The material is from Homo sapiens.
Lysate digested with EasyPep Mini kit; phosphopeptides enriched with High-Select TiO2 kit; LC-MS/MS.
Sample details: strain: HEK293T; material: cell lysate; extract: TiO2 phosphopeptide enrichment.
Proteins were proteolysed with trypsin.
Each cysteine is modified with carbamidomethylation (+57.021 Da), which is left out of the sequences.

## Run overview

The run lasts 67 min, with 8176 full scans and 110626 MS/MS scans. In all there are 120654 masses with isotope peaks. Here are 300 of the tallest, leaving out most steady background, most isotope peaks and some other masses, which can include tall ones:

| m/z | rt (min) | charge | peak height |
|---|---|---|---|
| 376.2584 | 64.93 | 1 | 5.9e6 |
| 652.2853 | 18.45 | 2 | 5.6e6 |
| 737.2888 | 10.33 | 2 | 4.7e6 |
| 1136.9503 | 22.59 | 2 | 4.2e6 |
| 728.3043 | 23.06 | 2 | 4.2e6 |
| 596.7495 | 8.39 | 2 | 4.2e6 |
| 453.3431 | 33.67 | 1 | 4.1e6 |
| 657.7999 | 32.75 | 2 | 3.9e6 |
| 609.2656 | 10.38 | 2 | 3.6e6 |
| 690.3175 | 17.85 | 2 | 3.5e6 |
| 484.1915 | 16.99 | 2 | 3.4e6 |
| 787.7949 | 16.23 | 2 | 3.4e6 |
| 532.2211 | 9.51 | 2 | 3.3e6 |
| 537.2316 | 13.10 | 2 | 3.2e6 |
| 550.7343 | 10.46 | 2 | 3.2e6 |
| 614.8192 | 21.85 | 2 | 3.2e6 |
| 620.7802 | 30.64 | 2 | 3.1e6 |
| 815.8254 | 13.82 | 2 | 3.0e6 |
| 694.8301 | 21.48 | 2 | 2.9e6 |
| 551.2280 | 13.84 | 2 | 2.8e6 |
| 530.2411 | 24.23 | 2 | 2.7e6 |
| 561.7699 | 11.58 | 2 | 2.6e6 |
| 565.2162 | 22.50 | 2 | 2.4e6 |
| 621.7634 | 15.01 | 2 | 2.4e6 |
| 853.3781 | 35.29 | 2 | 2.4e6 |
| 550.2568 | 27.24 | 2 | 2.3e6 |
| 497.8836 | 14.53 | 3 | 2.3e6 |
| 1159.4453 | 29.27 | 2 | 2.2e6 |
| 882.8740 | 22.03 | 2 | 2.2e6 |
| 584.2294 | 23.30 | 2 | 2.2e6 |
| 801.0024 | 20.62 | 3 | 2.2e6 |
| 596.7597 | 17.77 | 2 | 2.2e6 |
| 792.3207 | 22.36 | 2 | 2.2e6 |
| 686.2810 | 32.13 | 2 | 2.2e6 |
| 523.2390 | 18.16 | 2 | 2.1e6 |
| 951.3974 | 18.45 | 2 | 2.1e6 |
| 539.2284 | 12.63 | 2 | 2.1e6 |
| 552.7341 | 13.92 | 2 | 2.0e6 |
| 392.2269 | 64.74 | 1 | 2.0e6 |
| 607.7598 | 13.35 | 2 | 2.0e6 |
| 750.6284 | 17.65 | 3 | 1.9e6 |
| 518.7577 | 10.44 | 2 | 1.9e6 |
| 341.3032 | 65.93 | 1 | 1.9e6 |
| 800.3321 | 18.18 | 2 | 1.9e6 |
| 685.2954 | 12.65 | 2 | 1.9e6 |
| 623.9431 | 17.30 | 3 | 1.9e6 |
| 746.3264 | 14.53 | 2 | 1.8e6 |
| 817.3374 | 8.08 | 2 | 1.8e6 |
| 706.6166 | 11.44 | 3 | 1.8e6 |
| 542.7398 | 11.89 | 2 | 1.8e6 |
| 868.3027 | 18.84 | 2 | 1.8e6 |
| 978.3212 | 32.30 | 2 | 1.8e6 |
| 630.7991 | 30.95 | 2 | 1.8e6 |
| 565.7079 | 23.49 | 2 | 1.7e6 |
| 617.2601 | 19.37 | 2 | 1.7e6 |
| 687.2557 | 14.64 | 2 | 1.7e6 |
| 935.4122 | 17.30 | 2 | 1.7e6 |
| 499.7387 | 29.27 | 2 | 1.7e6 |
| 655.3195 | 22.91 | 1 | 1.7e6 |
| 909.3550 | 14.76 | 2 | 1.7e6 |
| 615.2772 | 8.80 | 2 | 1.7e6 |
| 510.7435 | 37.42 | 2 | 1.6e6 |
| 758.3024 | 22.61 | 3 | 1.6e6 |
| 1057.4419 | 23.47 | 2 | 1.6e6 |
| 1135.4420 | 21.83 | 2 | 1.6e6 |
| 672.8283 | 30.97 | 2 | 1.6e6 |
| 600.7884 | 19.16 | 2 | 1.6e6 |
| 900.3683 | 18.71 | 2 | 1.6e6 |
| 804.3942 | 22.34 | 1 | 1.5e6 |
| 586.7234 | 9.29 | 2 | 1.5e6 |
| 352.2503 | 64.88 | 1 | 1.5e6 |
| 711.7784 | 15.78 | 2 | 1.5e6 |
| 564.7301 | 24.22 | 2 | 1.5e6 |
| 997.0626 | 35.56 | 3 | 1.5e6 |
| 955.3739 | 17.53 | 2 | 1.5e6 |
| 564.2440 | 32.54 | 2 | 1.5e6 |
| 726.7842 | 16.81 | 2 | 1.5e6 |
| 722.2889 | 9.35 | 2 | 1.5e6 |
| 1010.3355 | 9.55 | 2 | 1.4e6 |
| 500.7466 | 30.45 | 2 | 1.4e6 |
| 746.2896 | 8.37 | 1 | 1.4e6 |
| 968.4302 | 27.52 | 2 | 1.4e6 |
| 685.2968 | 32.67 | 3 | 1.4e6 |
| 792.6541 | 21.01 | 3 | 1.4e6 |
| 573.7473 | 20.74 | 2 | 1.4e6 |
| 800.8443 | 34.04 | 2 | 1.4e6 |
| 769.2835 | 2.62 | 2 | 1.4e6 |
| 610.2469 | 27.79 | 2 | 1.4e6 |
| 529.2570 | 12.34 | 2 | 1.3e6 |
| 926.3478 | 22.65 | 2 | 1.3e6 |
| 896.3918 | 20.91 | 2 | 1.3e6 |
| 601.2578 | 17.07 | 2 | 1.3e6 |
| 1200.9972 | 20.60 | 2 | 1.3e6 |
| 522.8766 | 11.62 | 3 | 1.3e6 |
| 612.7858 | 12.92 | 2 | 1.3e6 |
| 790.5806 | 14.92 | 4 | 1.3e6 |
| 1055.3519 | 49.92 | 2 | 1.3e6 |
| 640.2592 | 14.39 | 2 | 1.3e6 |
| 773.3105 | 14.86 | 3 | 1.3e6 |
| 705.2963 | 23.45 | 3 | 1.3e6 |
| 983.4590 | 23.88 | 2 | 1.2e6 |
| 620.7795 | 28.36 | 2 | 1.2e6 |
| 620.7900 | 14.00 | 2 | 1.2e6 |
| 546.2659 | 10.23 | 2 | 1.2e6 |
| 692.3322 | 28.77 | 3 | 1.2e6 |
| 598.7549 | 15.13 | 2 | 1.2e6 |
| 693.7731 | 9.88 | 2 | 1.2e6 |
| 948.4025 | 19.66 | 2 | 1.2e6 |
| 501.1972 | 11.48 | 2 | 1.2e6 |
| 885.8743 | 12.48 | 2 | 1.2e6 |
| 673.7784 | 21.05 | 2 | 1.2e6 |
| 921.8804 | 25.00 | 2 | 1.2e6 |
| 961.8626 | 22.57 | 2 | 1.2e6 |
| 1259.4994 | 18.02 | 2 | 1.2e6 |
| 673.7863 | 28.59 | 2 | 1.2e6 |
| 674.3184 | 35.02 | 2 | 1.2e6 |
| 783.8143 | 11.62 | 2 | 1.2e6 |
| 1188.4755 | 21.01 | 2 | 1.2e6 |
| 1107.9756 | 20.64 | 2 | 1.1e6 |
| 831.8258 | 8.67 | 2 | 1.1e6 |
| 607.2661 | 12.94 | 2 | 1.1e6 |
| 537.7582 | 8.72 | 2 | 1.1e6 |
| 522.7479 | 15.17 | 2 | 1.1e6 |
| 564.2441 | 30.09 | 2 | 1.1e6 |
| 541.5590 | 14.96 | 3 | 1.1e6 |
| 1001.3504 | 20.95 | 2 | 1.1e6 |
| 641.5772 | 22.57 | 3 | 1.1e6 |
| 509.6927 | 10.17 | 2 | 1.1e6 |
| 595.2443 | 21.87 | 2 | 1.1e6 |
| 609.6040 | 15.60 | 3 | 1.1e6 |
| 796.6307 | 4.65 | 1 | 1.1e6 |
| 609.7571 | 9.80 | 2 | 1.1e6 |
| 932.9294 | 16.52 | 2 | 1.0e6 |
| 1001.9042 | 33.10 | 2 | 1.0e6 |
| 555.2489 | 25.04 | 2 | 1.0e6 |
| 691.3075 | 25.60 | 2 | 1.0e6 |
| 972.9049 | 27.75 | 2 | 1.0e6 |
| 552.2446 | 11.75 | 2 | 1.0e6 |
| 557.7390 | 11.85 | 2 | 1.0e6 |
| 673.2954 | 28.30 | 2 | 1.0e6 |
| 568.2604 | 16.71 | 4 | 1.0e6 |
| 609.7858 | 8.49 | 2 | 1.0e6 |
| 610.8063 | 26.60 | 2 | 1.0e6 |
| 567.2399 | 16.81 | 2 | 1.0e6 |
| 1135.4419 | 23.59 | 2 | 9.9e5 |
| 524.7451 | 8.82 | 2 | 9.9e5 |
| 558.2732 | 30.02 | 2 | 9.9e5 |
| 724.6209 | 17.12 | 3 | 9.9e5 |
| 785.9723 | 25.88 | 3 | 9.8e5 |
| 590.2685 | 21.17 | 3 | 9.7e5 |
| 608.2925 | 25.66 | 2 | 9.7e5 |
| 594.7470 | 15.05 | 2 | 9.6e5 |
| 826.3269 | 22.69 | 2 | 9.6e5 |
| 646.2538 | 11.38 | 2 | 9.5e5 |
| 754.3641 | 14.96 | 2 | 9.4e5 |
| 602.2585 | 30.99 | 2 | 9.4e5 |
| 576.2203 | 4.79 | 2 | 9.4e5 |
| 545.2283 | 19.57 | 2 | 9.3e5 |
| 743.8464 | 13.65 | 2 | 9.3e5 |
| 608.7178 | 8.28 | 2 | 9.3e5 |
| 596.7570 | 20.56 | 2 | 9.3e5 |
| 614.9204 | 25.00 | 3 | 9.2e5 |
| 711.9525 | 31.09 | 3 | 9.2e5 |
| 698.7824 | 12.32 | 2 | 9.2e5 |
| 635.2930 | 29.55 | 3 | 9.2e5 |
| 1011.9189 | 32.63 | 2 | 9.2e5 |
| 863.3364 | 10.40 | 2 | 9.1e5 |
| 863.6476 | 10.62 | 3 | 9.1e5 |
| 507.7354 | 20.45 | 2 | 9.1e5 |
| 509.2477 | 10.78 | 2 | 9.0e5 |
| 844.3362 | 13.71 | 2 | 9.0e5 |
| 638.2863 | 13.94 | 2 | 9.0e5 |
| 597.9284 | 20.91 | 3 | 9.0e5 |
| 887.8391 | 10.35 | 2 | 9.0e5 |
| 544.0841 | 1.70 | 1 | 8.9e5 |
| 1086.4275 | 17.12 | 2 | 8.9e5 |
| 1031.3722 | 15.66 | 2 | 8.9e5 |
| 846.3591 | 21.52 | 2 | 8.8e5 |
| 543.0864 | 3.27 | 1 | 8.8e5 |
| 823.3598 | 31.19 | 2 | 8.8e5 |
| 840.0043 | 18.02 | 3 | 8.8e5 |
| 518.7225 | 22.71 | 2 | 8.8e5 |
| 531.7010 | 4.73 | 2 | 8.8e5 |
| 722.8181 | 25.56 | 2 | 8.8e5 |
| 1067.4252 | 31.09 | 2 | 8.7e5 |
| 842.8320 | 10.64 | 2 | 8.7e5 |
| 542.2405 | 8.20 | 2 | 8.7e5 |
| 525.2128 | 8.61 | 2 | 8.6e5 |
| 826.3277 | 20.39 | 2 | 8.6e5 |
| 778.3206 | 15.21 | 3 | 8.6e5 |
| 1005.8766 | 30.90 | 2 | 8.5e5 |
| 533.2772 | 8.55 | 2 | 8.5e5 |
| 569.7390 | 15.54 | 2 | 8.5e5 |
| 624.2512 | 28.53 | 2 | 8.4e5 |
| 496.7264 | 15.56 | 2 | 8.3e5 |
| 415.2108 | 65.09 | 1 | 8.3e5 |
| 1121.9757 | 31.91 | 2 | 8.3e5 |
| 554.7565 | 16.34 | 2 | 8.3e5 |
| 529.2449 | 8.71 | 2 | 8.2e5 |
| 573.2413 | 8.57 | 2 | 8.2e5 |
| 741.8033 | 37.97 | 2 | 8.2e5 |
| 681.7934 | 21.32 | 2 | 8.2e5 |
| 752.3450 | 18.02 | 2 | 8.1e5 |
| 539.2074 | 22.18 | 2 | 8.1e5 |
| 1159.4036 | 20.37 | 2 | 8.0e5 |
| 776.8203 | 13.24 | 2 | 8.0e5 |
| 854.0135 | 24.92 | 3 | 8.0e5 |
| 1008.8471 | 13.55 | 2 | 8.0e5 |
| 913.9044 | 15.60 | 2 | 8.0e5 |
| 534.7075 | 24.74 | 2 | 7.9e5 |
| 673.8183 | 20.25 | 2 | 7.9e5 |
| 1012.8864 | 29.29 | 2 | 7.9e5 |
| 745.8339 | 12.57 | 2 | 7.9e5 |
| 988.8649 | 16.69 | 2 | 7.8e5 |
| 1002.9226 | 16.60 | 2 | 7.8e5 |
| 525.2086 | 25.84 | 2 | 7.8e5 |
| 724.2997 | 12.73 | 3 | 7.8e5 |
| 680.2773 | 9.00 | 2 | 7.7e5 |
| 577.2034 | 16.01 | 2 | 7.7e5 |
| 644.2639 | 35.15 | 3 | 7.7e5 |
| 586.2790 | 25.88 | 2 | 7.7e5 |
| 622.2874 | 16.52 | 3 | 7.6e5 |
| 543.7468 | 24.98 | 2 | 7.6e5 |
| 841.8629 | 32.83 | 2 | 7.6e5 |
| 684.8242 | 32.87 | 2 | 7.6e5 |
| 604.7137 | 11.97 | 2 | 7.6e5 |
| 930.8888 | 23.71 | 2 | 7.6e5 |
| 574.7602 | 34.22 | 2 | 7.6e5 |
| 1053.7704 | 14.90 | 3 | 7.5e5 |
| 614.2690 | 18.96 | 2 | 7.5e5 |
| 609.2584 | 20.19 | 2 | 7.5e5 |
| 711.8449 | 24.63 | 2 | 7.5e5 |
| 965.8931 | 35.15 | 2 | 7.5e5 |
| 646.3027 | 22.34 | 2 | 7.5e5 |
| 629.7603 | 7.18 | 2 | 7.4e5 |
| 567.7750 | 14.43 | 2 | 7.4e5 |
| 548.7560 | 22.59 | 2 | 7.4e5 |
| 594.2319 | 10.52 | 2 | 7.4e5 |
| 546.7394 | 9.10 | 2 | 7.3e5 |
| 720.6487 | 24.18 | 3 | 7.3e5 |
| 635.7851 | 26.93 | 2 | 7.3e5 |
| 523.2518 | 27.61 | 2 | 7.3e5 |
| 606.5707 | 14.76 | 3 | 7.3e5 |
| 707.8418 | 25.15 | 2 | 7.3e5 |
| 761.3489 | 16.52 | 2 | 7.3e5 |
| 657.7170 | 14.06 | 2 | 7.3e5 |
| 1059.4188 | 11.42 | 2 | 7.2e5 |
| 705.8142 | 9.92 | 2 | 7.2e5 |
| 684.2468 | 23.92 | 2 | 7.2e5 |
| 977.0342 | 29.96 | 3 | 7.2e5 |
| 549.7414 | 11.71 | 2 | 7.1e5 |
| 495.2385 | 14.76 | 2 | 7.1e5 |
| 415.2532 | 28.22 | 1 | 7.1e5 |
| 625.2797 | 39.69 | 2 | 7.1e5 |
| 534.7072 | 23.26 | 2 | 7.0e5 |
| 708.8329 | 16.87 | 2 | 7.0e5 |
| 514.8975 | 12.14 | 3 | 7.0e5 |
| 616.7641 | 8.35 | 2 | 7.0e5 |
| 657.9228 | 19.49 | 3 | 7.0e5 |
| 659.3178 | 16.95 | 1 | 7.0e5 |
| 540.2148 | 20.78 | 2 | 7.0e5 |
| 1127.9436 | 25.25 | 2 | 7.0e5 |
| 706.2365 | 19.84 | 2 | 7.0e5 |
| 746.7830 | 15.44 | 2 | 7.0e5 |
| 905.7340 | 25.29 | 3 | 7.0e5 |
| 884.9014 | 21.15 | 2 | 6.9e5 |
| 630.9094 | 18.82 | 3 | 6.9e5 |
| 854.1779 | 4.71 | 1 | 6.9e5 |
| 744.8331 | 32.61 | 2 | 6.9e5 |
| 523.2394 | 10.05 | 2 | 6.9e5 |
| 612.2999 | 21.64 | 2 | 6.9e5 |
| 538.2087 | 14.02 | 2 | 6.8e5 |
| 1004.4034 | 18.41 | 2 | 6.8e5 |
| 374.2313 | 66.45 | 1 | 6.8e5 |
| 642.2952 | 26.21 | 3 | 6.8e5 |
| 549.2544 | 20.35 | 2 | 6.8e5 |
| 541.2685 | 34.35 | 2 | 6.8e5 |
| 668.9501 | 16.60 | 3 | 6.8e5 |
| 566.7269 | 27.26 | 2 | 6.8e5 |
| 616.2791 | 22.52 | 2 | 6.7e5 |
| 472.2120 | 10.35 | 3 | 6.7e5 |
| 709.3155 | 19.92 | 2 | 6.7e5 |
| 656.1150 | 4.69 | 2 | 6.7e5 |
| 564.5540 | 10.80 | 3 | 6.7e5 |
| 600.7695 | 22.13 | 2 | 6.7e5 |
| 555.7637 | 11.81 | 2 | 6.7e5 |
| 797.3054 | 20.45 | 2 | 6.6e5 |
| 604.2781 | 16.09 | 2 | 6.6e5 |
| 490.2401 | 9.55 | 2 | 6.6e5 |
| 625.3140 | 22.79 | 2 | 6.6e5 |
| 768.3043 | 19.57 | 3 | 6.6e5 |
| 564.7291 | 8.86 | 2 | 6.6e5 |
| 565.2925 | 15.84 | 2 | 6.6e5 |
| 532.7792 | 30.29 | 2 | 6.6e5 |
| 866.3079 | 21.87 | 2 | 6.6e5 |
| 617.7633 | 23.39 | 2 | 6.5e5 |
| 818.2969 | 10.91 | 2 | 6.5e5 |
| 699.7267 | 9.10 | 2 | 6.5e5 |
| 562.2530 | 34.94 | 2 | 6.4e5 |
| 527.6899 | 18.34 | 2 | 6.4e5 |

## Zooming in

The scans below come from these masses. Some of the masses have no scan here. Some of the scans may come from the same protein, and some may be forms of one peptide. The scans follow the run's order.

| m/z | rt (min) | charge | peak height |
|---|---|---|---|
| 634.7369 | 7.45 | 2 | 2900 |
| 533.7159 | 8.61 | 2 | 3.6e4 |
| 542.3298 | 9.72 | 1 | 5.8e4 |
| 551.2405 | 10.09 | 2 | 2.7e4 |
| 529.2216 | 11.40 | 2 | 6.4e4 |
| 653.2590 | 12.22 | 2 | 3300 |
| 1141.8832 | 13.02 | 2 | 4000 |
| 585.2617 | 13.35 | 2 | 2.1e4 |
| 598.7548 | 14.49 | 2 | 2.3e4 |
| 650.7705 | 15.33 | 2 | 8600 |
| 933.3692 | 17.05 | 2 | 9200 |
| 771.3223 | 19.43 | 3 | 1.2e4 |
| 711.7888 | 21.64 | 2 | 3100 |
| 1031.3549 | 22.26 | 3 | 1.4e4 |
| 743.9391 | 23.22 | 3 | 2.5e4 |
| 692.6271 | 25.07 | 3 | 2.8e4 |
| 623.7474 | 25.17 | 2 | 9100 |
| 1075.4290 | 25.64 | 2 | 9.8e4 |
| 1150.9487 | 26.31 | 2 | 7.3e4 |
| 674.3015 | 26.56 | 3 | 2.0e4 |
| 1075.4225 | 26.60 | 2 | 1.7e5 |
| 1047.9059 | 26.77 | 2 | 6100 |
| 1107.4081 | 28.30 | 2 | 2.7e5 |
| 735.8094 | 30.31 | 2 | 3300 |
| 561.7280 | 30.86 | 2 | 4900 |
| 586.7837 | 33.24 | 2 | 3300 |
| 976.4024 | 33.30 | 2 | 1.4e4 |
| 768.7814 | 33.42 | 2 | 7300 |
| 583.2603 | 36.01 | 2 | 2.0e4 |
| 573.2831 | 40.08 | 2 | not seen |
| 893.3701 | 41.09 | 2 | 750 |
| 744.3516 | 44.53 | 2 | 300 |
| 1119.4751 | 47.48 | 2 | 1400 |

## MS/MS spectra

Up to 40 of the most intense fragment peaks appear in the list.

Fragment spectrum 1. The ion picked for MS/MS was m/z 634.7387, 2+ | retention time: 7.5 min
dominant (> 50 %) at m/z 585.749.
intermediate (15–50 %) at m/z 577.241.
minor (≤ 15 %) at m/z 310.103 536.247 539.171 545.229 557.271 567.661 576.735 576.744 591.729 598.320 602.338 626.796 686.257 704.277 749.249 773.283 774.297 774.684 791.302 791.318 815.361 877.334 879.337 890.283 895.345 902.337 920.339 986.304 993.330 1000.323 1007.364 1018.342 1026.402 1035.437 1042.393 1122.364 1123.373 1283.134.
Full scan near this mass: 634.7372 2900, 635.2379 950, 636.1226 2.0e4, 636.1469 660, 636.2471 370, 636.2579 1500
Sequences that fit:
1) HLESS(+79.97)DEDEK, probability 0.80
2) HLES(+79.97)SDEDEK, probability 0.15
The doubt is over which residue is modified.
Annotated peaks for the first candidate:
* 536.25 = b(5)-H3PO4
* 585.75 = parent-H3PO4++
* 704.28 = y(6)-H3PO4
* 749.25 = b(6)
* 791.30 = y(7)-H3PO4
* 895.35 = b(8)-H3PO4
* 920.34 = y(8)-H3PO4
* 993.33 = b(8)
* 1000.32 = y(8)-H2O
* 1018.34 = y(8)
* 1122.36 = b(9)

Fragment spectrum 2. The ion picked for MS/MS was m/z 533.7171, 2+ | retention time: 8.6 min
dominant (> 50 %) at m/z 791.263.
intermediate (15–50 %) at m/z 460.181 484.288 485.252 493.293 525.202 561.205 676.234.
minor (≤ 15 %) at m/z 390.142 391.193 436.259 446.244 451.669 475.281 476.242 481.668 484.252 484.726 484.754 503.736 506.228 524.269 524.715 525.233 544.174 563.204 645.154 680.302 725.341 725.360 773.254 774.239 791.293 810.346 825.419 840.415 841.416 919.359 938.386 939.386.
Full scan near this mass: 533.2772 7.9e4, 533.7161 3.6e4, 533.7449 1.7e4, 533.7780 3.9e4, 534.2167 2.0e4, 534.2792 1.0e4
Sequences that fit:
1) FKDDGNY(+79.97)K, probability 0.99
Annotated peaks:
* 390.14 = y(2)
* 391.19 = b(3)
* 451.67 = y(7)-NH3++
* 460.18 = y(7)++
* 484.73 = parent-H3PO4++
* 506.23 = b(4)
* 524.72 = parent-H2O++
* 525.20 = parent-NH3++
* 544.17 = y(4)-NH3
* 561.21 = y(4)
* 676.23 = y(5)
* 773.25 = y(6)-H2O
* 774.24 = y(6)-NH3
* 791.26 = y(6)
* 919.36 = y(7)

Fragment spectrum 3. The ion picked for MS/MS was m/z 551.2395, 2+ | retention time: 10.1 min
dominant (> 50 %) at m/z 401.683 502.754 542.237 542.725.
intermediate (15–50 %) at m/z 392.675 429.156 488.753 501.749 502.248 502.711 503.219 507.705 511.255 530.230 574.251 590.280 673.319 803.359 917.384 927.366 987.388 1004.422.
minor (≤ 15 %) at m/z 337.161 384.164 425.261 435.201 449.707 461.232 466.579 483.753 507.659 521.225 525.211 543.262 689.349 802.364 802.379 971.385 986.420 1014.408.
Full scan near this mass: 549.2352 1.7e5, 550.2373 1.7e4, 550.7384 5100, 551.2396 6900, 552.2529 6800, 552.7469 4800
Sequences that fit:
1) PSDEVY(+79.97)RR, probability 0.99
Annotated peaks:
* 337.16 = y(4)++
* 392.68 = y(5)-H2O++
* 401.68 = y(5)++
* 429.16 = b(4)
* 502.25 = parent-H3PO4++
* 502.71 = y(7)++
* 502.75 = parent-H3PO4++ isotope
* 542.24 = parent-H2O++
* 542.73 = parent-NH3++
* 574.25 = y(3)
* 673.32 = y(4)
* 802.36 = y(5)
* 917.38 = y(6)
* 927.37 = b(7)
* 986.42 = y(7)-H2O
* 987.39 = y(7)-NH3
* 1004.42 = y(7)

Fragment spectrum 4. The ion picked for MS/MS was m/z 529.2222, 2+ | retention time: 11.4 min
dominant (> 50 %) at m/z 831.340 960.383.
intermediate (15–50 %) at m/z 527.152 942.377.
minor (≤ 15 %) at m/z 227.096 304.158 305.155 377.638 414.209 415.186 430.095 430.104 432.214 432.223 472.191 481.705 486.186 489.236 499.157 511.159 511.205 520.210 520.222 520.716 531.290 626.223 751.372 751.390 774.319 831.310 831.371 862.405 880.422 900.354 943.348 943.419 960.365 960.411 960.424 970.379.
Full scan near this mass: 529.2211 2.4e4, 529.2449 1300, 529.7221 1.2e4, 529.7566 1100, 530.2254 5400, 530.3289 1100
Sequences that fit:
1) PEGY(+79.97)VQER, probability 0.99
Annotated peaks:
* 304.16 = y(2)
* 414.21 = y(3)-H2O
* 430.10 = internal EGY(+79.97)
* 432.22 = y(3)
* 499.16 = a(4)
* 520.21 = parent-H2O++
* 520.72 = parent-H2O++ isotope
* 527.15 = b(4)
* 531.29 = y(4)
* 626.22 = b(5)
* 774.32 = y(5)
* 831.34 = y(6)
* 942.38 = y(7)-H2O
* 943.35 = y(7)-NH3
* 960.38 = y(7)

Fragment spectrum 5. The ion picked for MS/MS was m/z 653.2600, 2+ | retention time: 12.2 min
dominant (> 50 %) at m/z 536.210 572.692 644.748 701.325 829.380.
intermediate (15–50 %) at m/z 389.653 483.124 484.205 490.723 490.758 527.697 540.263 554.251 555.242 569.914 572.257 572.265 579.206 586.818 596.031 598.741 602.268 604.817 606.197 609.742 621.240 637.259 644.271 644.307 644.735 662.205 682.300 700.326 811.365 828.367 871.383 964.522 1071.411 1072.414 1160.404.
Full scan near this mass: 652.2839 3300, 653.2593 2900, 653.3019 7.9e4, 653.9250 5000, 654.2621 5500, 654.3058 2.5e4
Sequences that fit:
1) SFY(+79.97)QQQCHK, probability 0.99
Annotated peaks:
* 527.70 = y(7)-NH3++
* 536.21 = y(7)++
* 554.25 = y(4)-H2O
* 555.24 = y(4)-NH3
* 572.26 = y(4)
* 606.20 = b(4)
* 609.74 = y(8)++
* 644.75 = parent-NH3++
* 700.33 = y(5)
* 811.37 = y(6)-NH3
* 828.37 = y(6)
* 1071.41 = y(7)
* 1072.41 = y(7) isotope

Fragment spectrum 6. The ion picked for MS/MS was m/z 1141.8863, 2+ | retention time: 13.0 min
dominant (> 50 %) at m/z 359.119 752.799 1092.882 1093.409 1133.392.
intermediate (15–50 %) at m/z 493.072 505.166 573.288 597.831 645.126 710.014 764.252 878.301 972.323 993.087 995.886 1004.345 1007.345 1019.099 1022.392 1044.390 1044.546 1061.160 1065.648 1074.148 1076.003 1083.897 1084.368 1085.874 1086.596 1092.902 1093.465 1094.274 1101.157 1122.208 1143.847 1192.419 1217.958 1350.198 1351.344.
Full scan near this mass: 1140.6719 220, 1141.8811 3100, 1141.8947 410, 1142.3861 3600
Sequences that fit:
1) LEGDRS(+79.97)EGS(+79.97)GQENENEDEE, probability 0.60
Annotated peaks:
* 764.25 = y(6)
* 878.30 = y(7)
* 1007.35 = y(8)
* 1092.90 = parent-H3PO4++
* 1093.41 = parent-H3PO4++ isotope
* 1133.39 = parent-NH3++
* 1192.42 = y(10)

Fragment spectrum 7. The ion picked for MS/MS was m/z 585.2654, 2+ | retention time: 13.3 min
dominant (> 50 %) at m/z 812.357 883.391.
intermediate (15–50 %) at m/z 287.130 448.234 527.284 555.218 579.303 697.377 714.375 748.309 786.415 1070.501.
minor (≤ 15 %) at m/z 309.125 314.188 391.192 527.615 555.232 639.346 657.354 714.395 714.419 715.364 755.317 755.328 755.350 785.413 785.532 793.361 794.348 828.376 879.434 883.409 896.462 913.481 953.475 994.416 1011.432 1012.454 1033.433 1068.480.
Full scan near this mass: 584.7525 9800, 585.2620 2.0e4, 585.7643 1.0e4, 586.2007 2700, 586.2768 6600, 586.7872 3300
Sequences that fit:
1) TGQAGSLSGS(+79.97)PK, probability 0.80
2) TGQAGSLS(+79.97)GSPK, probability 0.15
The doubt is over which residue is modified.
Annotated peaks for the first candidate:
* 287.13 = b(3)
* 555.22 = y(5)
* 657.35 = y(7)-H3PO4
* 714.38 = y(8)-H3PO4
* 755.33 = y(7)
* 785.41 = y(9)-H3PO4
* 794.35 = y(8)-H2O
* 812.36 = y(8)
* 828.38 = b(10)-H3PO4
* 883.39 = y(9)
* 913.48 = y(10)-H3PO4
* 994.42 = y(10)-NH3
* 1011.43 = y(10)
* 1068.48 = y(11)

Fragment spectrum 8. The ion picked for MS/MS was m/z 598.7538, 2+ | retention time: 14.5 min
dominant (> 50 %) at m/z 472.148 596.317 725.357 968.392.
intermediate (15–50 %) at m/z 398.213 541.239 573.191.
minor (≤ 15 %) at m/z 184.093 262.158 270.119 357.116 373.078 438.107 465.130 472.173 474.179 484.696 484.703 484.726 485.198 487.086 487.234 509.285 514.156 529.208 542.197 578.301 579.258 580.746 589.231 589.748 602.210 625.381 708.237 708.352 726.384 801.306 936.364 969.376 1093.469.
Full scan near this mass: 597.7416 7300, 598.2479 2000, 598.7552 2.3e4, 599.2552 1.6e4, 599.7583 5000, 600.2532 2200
Sequences that fit:
1) DLY(+79.97)EPTHGGK, probability 0.99
Annotated peaks:
* 373.08 = internal Y(+79.97)E
* 398.21 = y(4)
* 472.15 = b(3)
* 484.70 = y(8)++
* 541.24 = y(9)++
* 578.30 = y(6)-H2O
* 589.75 = parent-H2O++
* 596.32 = y(6)
* 725.36 = y(7)
* 936.36 = b(7)
* 968.39 = y(8)

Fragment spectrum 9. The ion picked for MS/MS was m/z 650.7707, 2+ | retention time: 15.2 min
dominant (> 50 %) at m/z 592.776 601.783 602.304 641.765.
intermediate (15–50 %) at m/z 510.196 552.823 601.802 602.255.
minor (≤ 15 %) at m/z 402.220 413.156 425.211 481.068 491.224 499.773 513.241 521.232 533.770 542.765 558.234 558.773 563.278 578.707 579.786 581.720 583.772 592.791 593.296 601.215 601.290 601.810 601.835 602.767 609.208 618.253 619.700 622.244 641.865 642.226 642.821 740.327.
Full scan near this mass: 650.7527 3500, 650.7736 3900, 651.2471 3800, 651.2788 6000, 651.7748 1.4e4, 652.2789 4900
Sequences that fit:
1) EGSGGGT(+79.97)LHSYR, probability 0.30
2) EGS(+79.97)GGGTLHSYR, probability 0.15
3) EGSGGGTLHS(+79.97)YR, probability 0.10
The doubt is over which residue is modified.
Annotated peaks for the first candidate:
* 425.21 = y(3)
* 601.78 = parent-H3PO4++
* 641.77 = parent-H2O++

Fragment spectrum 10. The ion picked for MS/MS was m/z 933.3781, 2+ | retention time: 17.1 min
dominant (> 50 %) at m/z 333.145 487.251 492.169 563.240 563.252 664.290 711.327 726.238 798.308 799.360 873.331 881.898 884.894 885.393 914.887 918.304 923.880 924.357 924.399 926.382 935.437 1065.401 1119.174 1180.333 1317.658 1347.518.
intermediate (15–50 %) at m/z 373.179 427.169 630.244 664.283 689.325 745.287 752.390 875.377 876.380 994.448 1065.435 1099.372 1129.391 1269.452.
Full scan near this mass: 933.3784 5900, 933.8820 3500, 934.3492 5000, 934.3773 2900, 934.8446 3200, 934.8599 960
Sequences that fit:
1) VGNYETDTNSS(+79.97)VDQEK, probability 0.25
2) VGNYETDTNS(+79.97)SVDQEK, probability 0.20
3) VGNYETDT(+79.97)NSSVDQEK, probability 0.20
4) VGNYET(+79.97)DTNSSVDQEK, probability 0.15
The doubt is over which residue is modified.
Annotated peaks for the first candidate:
* 563.25 = b(5)
* 664.29 = b(6)
* 798.31 = y(13)++
* 924.36 = parent-H2O++
* 1347.52 = b(12)

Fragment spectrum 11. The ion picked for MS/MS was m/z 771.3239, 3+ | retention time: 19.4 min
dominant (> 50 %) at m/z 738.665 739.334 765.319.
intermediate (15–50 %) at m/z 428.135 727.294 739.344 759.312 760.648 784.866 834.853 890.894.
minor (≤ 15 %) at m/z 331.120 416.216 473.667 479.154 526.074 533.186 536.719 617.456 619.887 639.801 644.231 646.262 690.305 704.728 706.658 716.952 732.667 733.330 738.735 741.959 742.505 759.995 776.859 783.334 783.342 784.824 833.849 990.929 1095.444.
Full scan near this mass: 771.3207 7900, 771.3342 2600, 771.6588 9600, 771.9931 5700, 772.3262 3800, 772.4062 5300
Sequences that fit:
1) EDSNSLTLNHEAEKEDS(+79.97)ADK, probability 0.75
2) EDSNSLT(+79.97)LNHEAEKEDSADK, probability 0.15
The doubt is over which residue is modified.
Annotated peaks for the first candidate:
* 416.22 = internal NSLT
* 428.14 = b(4)-H2O
* 533.19 = b(5)
* 536.72 = y(9)++
* 646.26 = b(6)
* 738.67 = parent-H3PO4+++
* 765.32 = parent-H2O+++
* 783.33 = y(13)++
* 784.87 = b(14)++
* 833.85 = y(14)++
* 990.93 = y(17)++

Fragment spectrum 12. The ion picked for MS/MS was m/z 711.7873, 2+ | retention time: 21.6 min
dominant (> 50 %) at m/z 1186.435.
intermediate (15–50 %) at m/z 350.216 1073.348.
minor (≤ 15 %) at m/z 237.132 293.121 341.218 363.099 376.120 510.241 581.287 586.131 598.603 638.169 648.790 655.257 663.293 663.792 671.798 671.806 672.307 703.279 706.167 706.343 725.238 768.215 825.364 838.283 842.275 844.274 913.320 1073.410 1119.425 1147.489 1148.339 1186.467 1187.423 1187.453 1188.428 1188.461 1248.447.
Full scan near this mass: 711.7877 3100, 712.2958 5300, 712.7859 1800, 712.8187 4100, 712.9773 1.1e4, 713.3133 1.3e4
Sequences that fit:
1) HVLCAYCY(+79.97)EK, probability 0.50
2) HVLCAY(+79.97)CYEK, probability 0.40
The doubt is over which residue is modified.
Annotated peaks for the first candidate:
* 237.13 = b(2)
* 350.22 = b(3)
* 510.24 = b(4)
* 581.29 = b(5)
* 638.17 = internal AYCY(+79.97)
* 703.28 = parent-NH3++
* 842.28 = y(5)
* 913.32 = y(6)
* 1073.35 = y(7)
* 1186.44 = y(8)

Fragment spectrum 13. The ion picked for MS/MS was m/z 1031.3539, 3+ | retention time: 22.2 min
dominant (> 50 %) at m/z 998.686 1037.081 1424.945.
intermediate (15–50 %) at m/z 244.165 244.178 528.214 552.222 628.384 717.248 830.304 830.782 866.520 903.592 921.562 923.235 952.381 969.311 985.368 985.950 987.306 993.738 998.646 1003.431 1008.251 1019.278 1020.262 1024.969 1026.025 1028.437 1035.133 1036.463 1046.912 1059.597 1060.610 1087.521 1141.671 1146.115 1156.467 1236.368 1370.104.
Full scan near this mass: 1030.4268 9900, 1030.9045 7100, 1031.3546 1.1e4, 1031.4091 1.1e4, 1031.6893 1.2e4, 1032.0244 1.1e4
Sequences that fit:
1) HNQGDS(+79.97)DDDVEETHPMDGNDSDY(+79.97)DPK, probability 0.35
2) HNQGDSDDDVEETHPMDGNDS(+79.97)DY(+79.97)DPK, probability 0.10
3) HNQGDSDDDVEET(+79.97)HPMDGNDSDY(+79.97)DPK, probability 0.10
The doubt is over which residue is modified.
Annotated peaks for the first candidate:
* 244.17 = y(2)
* 552.22 = b(5)
* 717.25 = y(5)
* 998.69 = parent-H3PO4+++
* 1424.95 = b(24)++

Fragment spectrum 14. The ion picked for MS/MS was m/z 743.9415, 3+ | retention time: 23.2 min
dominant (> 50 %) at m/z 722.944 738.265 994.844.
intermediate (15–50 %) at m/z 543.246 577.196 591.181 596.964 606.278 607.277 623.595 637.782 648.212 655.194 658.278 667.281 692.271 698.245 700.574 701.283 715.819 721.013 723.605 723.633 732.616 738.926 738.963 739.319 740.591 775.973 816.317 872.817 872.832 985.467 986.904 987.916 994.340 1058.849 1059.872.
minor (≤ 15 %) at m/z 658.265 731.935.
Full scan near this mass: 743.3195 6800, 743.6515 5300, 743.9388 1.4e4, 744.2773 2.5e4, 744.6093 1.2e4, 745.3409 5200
Sequences that fit:
1) LEY(+79.97)NY(+79.97)NSHNVY(+79.97)IM(+15.99)ADK, probability 0.40
Annotated peaks:
* 591.18 = b(8)++
* 648.21 = b(9)++
* 738.27 = parent-NH3+++
* 872.83 = y(13)++
* 994.34 = y(14)++
* 994.84 = y(14)++ isotope
* 1058.85 = y(15)++

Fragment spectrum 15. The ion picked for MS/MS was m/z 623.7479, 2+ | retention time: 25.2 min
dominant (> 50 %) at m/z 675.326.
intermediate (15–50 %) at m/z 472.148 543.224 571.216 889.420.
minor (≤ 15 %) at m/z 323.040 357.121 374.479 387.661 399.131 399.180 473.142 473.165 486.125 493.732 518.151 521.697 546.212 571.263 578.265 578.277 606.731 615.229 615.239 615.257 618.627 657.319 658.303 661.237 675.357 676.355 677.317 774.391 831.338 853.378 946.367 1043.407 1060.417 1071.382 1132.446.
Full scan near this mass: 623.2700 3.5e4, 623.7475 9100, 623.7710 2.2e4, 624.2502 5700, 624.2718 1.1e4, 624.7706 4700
Sequences that fit:
1) WNDGLDQY(+79.97)R, probability 0.99
Annotated peaks:
* 387.66 = y(5)++
* 399.13 = b(3)-NH3
* 521.70 = y(8)-H2O++
* 546.21 = y(3)
* 615.24 = parent-NH3++
* 661.24 = y(4)
* 831.34 = y(6)
* 946.37 = y(7)
* 1060.42 = y(8)

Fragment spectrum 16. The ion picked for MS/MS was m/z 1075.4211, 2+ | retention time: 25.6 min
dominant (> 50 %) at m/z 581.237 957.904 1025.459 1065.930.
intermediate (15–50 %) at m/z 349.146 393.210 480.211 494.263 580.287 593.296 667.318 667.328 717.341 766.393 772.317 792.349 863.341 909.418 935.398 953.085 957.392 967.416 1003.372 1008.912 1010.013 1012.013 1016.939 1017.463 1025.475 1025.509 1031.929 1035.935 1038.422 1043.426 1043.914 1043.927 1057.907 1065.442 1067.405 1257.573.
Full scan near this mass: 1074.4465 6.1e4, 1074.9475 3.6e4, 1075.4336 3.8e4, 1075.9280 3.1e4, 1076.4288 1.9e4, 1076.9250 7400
Sequences that fit:
1) LEYNYNS(+79.97)HNVY(+79.97)IM(+15.99)ADK, probability 0.50
Annotated peaks:
* 480.21 = y(4)
* 593.30 = y(5)
* 935.40 = y(7)
* 1043.43 = parent-CH4SO++
* 1043.93 = parent-CH4SO++ isotope

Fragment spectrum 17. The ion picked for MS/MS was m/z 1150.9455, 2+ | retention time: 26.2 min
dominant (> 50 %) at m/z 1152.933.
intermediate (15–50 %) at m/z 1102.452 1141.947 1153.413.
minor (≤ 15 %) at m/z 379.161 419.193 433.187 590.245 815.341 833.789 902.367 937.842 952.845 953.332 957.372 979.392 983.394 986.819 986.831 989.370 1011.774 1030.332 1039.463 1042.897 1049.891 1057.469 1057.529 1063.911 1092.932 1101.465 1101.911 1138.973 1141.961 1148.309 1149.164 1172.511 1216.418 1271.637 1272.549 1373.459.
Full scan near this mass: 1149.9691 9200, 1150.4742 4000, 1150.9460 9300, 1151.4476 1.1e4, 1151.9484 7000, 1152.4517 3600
Sequences that fit:
1) (-17.03)-QAFDDAIAELDTLNEDS(+79.97)Y(+79.97)K, probability 0.30
2) (-17.03)-QAFDDAIAELDT(+79.97)LNEDSY(+79.97)K, probability 0.15
3) (-17.03)-QAFDDAIAELDT(+79.97)LNEDS(+79.97)YK, probability 0.10
The doubt is over which residue is modified.
Annotated peaks for the first candidate:
* 815.34 = b(8)
* 1039.46 = b(10)-H2O
* 1057.47 = b(10)
* 1141.95 = parent-H2O++
* 1172.51 = b(11)

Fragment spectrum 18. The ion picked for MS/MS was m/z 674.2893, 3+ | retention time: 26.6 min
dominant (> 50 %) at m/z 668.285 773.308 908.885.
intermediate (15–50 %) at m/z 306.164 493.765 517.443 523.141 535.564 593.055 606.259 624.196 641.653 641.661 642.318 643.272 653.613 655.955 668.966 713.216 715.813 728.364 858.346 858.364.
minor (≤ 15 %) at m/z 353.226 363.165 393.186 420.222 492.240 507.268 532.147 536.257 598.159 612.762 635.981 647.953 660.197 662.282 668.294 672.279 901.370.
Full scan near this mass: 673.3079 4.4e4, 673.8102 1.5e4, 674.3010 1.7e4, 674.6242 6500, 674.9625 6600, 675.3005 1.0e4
Sequences that fit:
1) GFTGIDSDY(+79.97)EKPETPER, probability 0.90
Annotated peaks:
* 363.17 = b(4)
* 420.22 = y(7)-NH3++
* 606.26 = y(9)-NH3++
* 668.29 = parent-H2O+++
* 672.28 = y(10)++
* 728.36 = y(6)
* 773.31 = y(12)++
* 858.36 = y(14)++
* 908.89 = y(15)++

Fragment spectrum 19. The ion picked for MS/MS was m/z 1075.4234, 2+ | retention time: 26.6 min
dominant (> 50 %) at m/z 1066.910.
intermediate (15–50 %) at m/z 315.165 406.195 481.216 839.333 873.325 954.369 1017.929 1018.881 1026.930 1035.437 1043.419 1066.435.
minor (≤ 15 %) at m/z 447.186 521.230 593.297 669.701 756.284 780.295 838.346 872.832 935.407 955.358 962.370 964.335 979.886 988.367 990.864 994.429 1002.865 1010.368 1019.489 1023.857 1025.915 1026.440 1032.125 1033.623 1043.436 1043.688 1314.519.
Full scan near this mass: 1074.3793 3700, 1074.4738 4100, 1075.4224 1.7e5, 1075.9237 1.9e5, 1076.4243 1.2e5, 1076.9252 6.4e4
Sequences that fit:
1) LEYNY(+79.97)NSHNVY(+79.97)IM(+15.99)ADK, probability 0.70
2) LEYNYNS(+79.97)HNVY(+79.97)IM(+15.99)ADK, probability 0.15
The doubt is over which residue is modified.
Annotated peaks for the first candidate:
* 315.17 = y(3)-H2O
* 406.20 = b(3)
* 593.30 = y(5)
* 872.83 = y(13)++
* 935.41 = y(7)
* 954.37 = y(14)++
* 964.34 = b(7)
* 1010.37 = y(15)-NH3++
* 1018.88 = y(15)++
* 1026.44 = parent-H3PO4++
* 1043.42 = parent-CH4SO++
* 1066.44 = parent-H2O++
* 1066.91 = parent-NH3++
* 1314.52 = b(10)

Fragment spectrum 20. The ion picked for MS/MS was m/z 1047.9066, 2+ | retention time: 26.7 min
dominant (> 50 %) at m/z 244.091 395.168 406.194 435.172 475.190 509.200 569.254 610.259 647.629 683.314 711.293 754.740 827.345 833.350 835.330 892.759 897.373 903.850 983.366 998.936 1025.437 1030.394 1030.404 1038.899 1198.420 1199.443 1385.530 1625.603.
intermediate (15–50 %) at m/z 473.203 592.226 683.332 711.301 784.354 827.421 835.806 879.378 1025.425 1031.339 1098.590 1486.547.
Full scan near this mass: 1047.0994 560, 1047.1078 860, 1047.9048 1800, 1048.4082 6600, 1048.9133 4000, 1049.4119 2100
Sequences that fit:
1) SGGSYGTTWGAY(+79.97)GSNYSGDK, probability 0.90
Annotated peaks:
* 406.19 = y(4)
* 509.20 = b(6)
* 569.25 = y(5)
* 592.23 = b(7)-H2O
* 711.29 = b(8)
* 827.35 = y(8)
* 879.38 = b(9)-H2O
* 897.37 = b(9)
* 903.85 = y(16)++
* 998.94 = parent-H3PO4++
* 1025.44 = b(11)
* 1038.90 = parent-H2O++
* 1198.42 = y(11)
* 1625.60 = y(15)-H2O

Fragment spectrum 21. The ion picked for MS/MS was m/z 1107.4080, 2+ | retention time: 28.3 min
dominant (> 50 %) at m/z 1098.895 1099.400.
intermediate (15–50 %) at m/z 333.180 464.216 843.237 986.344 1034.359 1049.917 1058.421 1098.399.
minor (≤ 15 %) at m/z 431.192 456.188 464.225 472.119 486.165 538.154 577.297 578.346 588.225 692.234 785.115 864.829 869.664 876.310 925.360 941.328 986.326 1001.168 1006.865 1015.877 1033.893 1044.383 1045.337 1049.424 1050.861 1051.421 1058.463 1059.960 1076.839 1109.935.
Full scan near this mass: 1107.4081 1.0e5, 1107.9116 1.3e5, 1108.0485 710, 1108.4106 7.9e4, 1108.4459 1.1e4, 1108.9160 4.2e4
Sequences that fit:
1) LEY(+79.97)NY(+79.97)NS(+79.97)HNVYIMADK, probability 0.55
2) LEY(+79.97)NY(+79.97)NSHNVY(+79.97)IMADK, probability 0.45
The doubt is over which residue is modified.
Annotated peaks for the first candidate:
* 333.18 = y(3)
* 464.22 = y(4)
* 486.17 = b(3)
* 577.30 = y(5)
* 843.24 = b(5)
* 864.83 = y(13)++
* 941.33 = b(13)++
* 986.34 = y(14)++
* 1034.36 = b(15)++
* 1050.86 = y(15)++
* 1058.42 = parent-H3PO4++
* 1098.40 = parent-H2O++
* 1098.90 = parent-NH3++
* 1099.40 = parent-NH3++ isotope

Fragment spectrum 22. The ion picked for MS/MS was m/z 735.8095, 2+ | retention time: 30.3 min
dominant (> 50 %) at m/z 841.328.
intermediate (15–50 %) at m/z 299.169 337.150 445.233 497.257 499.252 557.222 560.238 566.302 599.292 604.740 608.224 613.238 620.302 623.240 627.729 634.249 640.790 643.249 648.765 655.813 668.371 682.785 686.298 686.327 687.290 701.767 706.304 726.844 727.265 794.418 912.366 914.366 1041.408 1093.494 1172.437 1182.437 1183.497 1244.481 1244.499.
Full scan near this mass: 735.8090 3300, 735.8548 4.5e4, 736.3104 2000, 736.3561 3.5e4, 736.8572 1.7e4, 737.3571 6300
Sequences that fit:
1) NLAMEATY(+79.97)INHN, probability 0.75
Annotated peaks:
* 299.17 = b(3)
* 608.22 = internal Y(+79.97)INH
* 613.24 = y(10)-H2O++
* 841.33 = y(6)
* 912.37 = y(7)
* 1041.41 = y(8)
* 1172.44 = y(9)
* 1183.50 = b(10)-H2O

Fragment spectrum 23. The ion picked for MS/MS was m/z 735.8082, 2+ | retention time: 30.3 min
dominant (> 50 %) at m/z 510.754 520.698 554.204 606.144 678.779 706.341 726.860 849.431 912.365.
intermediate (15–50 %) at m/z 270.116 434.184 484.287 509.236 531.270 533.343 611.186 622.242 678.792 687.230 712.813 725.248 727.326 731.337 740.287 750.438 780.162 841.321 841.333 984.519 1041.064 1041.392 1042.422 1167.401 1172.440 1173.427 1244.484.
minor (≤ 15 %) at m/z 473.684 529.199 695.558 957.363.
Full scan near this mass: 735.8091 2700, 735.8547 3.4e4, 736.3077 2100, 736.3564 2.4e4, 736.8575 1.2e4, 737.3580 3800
Sequences that fit:
1) NLAMEATY(+79.97)INHN, probability 0.99
Annotated peaks:
* 270.12 = y(2)
* 622.24 = y(10)++
* 678.79 = y(11)++
* 731.34 = b(7)
* 740.29 = y(5)
* 841.32 = y(6)
* 912.37 = y(7)
* 1041.39 = y(8)
* 1172.44 = y(9)

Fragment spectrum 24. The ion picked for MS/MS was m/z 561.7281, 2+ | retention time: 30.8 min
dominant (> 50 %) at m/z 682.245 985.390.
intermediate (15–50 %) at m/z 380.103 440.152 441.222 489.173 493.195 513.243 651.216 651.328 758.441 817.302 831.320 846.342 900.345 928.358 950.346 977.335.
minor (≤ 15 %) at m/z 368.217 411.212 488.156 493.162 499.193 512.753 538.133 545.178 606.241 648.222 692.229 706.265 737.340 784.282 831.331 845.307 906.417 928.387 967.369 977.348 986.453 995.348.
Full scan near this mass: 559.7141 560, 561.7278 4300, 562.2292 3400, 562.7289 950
Sequences that fit:
1) HGPFY(+79.97)YMK, probability 0.95
Annotated peaks:
* 441.22 = y(3)
* 493.20 = y(7)++
* 682.25 = b(5)
* 831.32 = y(5)
* 845.31 = b(6)
* 928.36 = y(6)
* 985.39 = y(7)

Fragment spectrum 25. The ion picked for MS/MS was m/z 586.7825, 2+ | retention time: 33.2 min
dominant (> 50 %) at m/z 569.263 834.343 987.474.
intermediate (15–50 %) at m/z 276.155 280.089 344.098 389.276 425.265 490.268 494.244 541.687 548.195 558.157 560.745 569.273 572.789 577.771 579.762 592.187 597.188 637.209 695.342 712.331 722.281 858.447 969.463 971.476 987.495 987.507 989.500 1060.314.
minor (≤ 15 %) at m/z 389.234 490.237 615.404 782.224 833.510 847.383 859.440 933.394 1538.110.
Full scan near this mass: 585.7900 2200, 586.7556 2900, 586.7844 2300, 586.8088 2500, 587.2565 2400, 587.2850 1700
Sequences that fit:
1) GQEY(+79.97)LILEK, probability 0.99
Annotated peaks:
* 276.16 = y(2)
* 389.23 = y(3)
* 494.24 = y(7)++
* 558.16 = b(4)
* 577.77 = parent-H2O++
* 615.40 = y(5)
* 858.45 = y(6)
* 969.46 = y(7)-H2O
* 987.47 = y(7)

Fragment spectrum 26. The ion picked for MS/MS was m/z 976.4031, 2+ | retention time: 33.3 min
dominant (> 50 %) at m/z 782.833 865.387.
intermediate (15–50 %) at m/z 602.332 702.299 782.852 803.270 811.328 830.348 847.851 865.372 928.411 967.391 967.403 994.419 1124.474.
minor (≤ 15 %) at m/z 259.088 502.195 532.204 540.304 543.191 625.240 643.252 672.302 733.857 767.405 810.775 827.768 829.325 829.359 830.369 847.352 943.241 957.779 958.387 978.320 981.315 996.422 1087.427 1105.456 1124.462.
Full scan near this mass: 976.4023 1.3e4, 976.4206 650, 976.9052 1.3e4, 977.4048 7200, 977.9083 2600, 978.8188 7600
Sequences that fit:
1) EEEPTGWEEPS(+79.97)PESIR, probability 0.60
2) EEEPTGWEEPSPES(+79.97)IR, probability 0.30
The doubt is over which residue is modified.
Annotated peaks for the first candidate:
* 259.09 = b(2)
* 625.24 = b(6)-H2O
* 643.25 = b(6)
* 733.86 = y(13)-H3PO4++
* 767.41 = y(7)-H3PO4
* 782.83 = y(13)++
* 811.33 = b(7)-H2O
* 829.33 = b(7)
* 847.35 = y(14)++
* 847.85 = y(14)++ isotope
* 865.39 = y(7)
* 958.39 = b(8)
* 967.39 = parent-H2O++
* 994.42 = y(8)
* 1087.43 = b(9)
* 1105.46 = y(9)-H2O

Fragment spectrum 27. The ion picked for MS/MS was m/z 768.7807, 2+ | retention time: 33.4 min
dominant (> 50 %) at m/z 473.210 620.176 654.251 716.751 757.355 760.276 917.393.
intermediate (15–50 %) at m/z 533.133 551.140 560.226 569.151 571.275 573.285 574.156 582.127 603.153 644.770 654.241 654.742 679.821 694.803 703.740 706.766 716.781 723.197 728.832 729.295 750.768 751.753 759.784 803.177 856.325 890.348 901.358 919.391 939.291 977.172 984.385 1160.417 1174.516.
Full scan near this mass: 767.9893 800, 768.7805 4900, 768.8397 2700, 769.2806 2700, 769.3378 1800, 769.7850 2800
Sequences that fit:
1) NDFY(+79.97)CWVCHR, probability 0.99
Annotated peaks:
* 551.14 = internal FY(+79.97)C
* 571.28 = y(4)
* 603.15 = b(4)-NH3
* 620.18 = b(4)
* 654.25 = y(8)++
* 757.36 = y(5)
* 759.78 = parent-H2O++
* 760.28 = parent-NH3++
* 917.39 = y(6)
* 1160.42 = y(7)

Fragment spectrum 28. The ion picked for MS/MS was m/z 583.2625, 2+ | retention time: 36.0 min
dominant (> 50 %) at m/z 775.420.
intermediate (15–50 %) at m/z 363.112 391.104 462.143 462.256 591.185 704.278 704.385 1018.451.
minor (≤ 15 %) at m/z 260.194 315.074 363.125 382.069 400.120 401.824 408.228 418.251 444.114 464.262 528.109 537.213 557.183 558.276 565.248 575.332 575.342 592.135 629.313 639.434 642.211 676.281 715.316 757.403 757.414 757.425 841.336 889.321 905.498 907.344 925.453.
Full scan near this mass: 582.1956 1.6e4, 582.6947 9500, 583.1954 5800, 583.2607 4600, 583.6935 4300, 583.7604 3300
Sequences that fit:
1) FY(+79.97)AELSDLK, probability 0.99
Annotated peaks:
* 260.19 = y(2)
* 315.07 = internal Y(+79.97)A
* 363.11 = a(2)
* 391.10 = b(2)
* 444.11 = internal Y(+79.97)AE
* 462.14 = b(3)
* 462.26 = y(4)
* 575.34 = y(5)
* 591.19 = b(4)
* 704.28 = b(5)
* 704.39 = y(6)
* 757.41 = y(7)-H2O
* 775.42 = y(7)
* 1018.45 = y(8)

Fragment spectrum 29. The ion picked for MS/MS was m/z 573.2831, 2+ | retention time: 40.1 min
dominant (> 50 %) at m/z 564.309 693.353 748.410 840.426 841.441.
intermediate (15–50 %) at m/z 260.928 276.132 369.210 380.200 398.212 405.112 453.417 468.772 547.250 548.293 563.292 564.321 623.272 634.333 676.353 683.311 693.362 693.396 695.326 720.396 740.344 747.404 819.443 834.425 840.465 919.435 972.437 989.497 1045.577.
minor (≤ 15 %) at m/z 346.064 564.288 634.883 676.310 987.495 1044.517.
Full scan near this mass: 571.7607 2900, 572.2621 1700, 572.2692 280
Sequences that fit:
1) TGFFEFQAAK, probability 0.99
Annotated peaks:
* 564.31 = y(5)
* 693.35 = y(6)
* 840.43 = y(7)
* 987.50 = y(8)
* 1044.52 = y(9)

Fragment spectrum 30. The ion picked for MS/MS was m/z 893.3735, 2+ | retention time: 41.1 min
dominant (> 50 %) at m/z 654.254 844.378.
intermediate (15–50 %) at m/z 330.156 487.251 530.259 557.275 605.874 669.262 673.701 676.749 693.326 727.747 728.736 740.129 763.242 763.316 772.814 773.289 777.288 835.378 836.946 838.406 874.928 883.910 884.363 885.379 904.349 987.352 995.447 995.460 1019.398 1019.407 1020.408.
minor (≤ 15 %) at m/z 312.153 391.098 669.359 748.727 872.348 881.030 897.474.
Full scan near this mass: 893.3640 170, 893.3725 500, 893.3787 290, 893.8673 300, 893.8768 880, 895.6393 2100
Sequences that fit:
1) EIS(+79.97)FAYEVLS(+79.97)NPEK, probability 0.50
2) EISFAY(+79.97)EVLS(+79.97)NPEK, probability 0.40
The doubt is over which residue is modified.
Annotated peaks for the first candidate:
* 312.15 = b(3)-H3PO4
* 487.25 = y(4)
* 530.26 = b(5)-H3PO4
* 654.25 = y(5)
* 669.36 = y(6)-H3PO4
* 693.33 = b(6)-H3PO4
* 763.32 = y(12)-H2O++
* 773.29 = b(6)-H2O
* 844.38 = parent-H3PO4++
* 884.36 = parent-H2O++
* 897.47 = y(8)-H3PO4
* 995.45 = y(8)
* 1019.41 = b(8)

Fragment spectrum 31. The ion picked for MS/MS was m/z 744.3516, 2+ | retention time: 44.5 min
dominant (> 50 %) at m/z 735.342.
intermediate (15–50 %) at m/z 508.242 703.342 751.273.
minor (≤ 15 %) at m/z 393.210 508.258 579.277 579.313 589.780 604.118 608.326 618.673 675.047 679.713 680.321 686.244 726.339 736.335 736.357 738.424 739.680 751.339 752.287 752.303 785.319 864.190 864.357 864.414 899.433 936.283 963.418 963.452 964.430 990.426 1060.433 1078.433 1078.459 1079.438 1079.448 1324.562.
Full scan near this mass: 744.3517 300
Sequences that fit:
1) QPALDVLY(+79.97)DVM(+15.99)K, probability 0.99
Annotated peaks:
* 393.21 = y(3)
* 508.24 = y(4)
* 680.32 = y(11)++
* 735.34 = parent-H2O++
* 751.27 = y(5)
* 864.36 = y(6)
* 899.43 = y(7)-CH4SO
* 963.42 = y(7)
* 964.43 = y(7) isotope
* 1060.43 = y(8)-H2O
* 1078.46 = y(8)
* 1324.56 = b(11)-NH3

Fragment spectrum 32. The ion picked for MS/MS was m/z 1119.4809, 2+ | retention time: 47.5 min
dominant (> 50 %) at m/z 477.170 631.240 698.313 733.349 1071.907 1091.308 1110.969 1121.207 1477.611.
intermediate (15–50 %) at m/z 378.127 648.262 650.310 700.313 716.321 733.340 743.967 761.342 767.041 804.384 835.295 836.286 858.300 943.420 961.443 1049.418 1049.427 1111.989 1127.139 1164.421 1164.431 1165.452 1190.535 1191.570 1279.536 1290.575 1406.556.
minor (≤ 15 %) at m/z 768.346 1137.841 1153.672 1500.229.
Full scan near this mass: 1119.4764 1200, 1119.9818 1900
Sequences that fit:
1) QAFDDAIAELDTLNEDSY(+79.97)K, probability 0.98
Annotated peaks:
* 378.13 = internal FDD
* 477.17 = y(3)
* 631.24 = b(6)-NH3
* 648.26 = b(6)
* 733.35 = a(7)
* 761.34 = b(7)
* 835.30 = y(6)
* 943.42 = b(9)-H2O
* 961.44 = b(9)
* 1049.42 = y(8)
* 1110.97 = parent-NH3++
* 1164.43 = y(9)
* 1290.58 = b(12)
* 1406.56 = y(11)
* 1477.61 = y(12)

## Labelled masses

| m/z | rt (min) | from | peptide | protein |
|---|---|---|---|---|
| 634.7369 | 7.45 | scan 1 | HLESS(+79.97)DEDEK (site uncertain) | UTRN |
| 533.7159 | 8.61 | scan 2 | FKDDGNY(+79.97)K | GFP |
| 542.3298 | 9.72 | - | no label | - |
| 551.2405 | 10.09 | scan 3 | PSDEVY(+79.97)RR | PRPF39 |
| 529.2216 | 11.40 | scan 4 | PEGY(+79.97)VQER | GFP |
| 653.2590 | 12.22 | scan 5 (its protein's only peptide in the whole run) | SFY(+79.97)QQQCHK | KIF18A (rests on one peptide) |
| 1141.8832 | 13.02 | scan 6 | LEGDRS(+79.97)EGS(+79.97)GQENENEDEE (uncertain) | DCAF6, if the peptide is right |
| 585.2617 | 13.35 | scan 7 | TGQAGSLSGS(+79.97)PK (site uncertain) | ZMYND8 |
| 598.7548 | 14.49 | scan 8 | DLY(+79.97)EPTHGGK | PAPSS2 |
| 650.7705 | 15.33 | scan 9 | EGSGGGT(+79.97)LHSYR (only a guess) | SIPA1, if the peptide is right |
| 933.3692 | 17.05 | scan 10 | VGNYETDTNSS(+79.97)VDQEK (only a guess) | EHBP1, if the peptide is right |
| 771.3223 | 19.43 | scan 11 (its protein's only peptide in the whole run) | EDSNSLTLNHEAEKEDS(+79.97)ADK (site uncertain) | RABEPK (rests on one peptide) |
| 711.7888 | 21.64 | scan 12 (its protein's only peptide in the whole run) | HVLCAYCY(+79.97)EK (site uncertain) | MRPL32 (rests on one peptide) |
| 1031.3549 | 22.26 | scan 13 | HNQGDS(+79.97)DDDVEETHPMDGNDSDY(+79.97)DPK (only a guess) | RCOR3, if the peptide is right |
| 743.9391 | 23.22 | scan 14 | LEY(+79.97)NY(+79.97)NSHNVY(+79.97)IM(+15.99)ADK (only a guess) | GFP, if the peptide is right |
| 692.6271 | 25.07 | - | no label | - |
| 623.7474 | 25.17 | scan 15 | WNDGLDQY(+79.97)R | PAPSS2 (or a close relative) |
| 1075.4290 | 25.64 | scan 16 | LEYNYNS(+79.97)HNVY(+79.97)IM(+15.99)ADK (uncertain) | GFP, if the peptide is right |
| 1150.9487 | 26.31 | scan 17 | (-17.03)-QAFDDAIAELDTLNEDS(+79.97)Y(+79.97)K (only a guess) | YWHAH, if the peptide is right |
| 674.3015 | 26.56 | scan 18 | GFTGIDSDY(+79.97)EKPETPER | PAPSS2 |
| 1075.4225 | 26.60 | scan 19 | LEYNY(+79.97)NSHNVY(+79.97)IM(+15.99)ADK (site uncertain) | GFP |
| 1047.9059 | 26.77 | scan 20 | SGGSYGTTWGAY(+79.97)GSNYSGDK | TNRC6A |
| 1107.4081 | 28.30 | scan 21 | LEY(+79.97)NY(+79.97)NS(+79.97)HNVYIMADK (site uncertain) | GFP |
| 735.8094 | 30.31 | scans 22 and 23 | NLAMEATY(+79.97)INHN | EIF3D |
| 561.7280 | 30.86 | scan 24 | HGPFY(+79.97)YMK | ZMYND8 |
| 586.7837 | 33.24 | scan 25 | GQEY(+79.97)LILEK | TEC |
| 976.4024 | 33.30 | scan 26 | EEEPTGWEEPS(+79.97)PESIR (site uncertain) | TNRC6A |
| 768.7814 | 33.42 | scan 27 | NDFY(+79.97)CWVCHR | ZMYND8 |
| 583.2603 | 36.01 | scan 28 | FY(+79.97)AELSDLK | EHBP1 |
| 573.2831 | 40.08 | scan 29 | TGFFEFQAAK | LARS1 |
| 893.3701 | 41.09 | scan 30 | EIS(+79.97)FAYEVLS(+79.97)NPEK (site uncertain) | DNAJA2 |
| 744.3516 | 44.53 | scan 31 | QPALDVLY(+79.97)DVM(+15.99)K | EIF3A |
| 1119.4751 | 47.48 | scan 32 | QAFDDAIAELDTLNEDSY(+79.97)K | YWHAH |

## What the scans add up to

- Scans 2, 4, 19 and 21: 3 peptides of Green fluorescent protein (GFP, P42212, Aequorea victoria). These scans cover residues 89-96, 100-107 and 141-156 of its 238 residues. Scans 14 and 16 may belong here too.
- Scans 7, 24 and 27: 3 peptides of MYND-type zinc finger-containing chromatin reader ZMYND8 (ZMYND8, Q9ULU4). These scans cover residues 63-70, 87-96 and 481-492 of its 1186 residues.
- Scans 8, 15 and 18: 3 peptides of Bifunctional 3'-phosphoadenosine 5'-phosphosulfate synthase 2 (PAPSS2, O95340). These scans cover residues 174-190, 379-387 and 525-534 of its 614 residues. 1 of the peptides could also come from a close relative.
- Scans 20 and 26: 2 peptides of Trinucleotide repeat-containing gene 6A protein (TNRC6A, Q8NDV7). These scans cover residues 514-533 and 981-996 of its 1962 residues.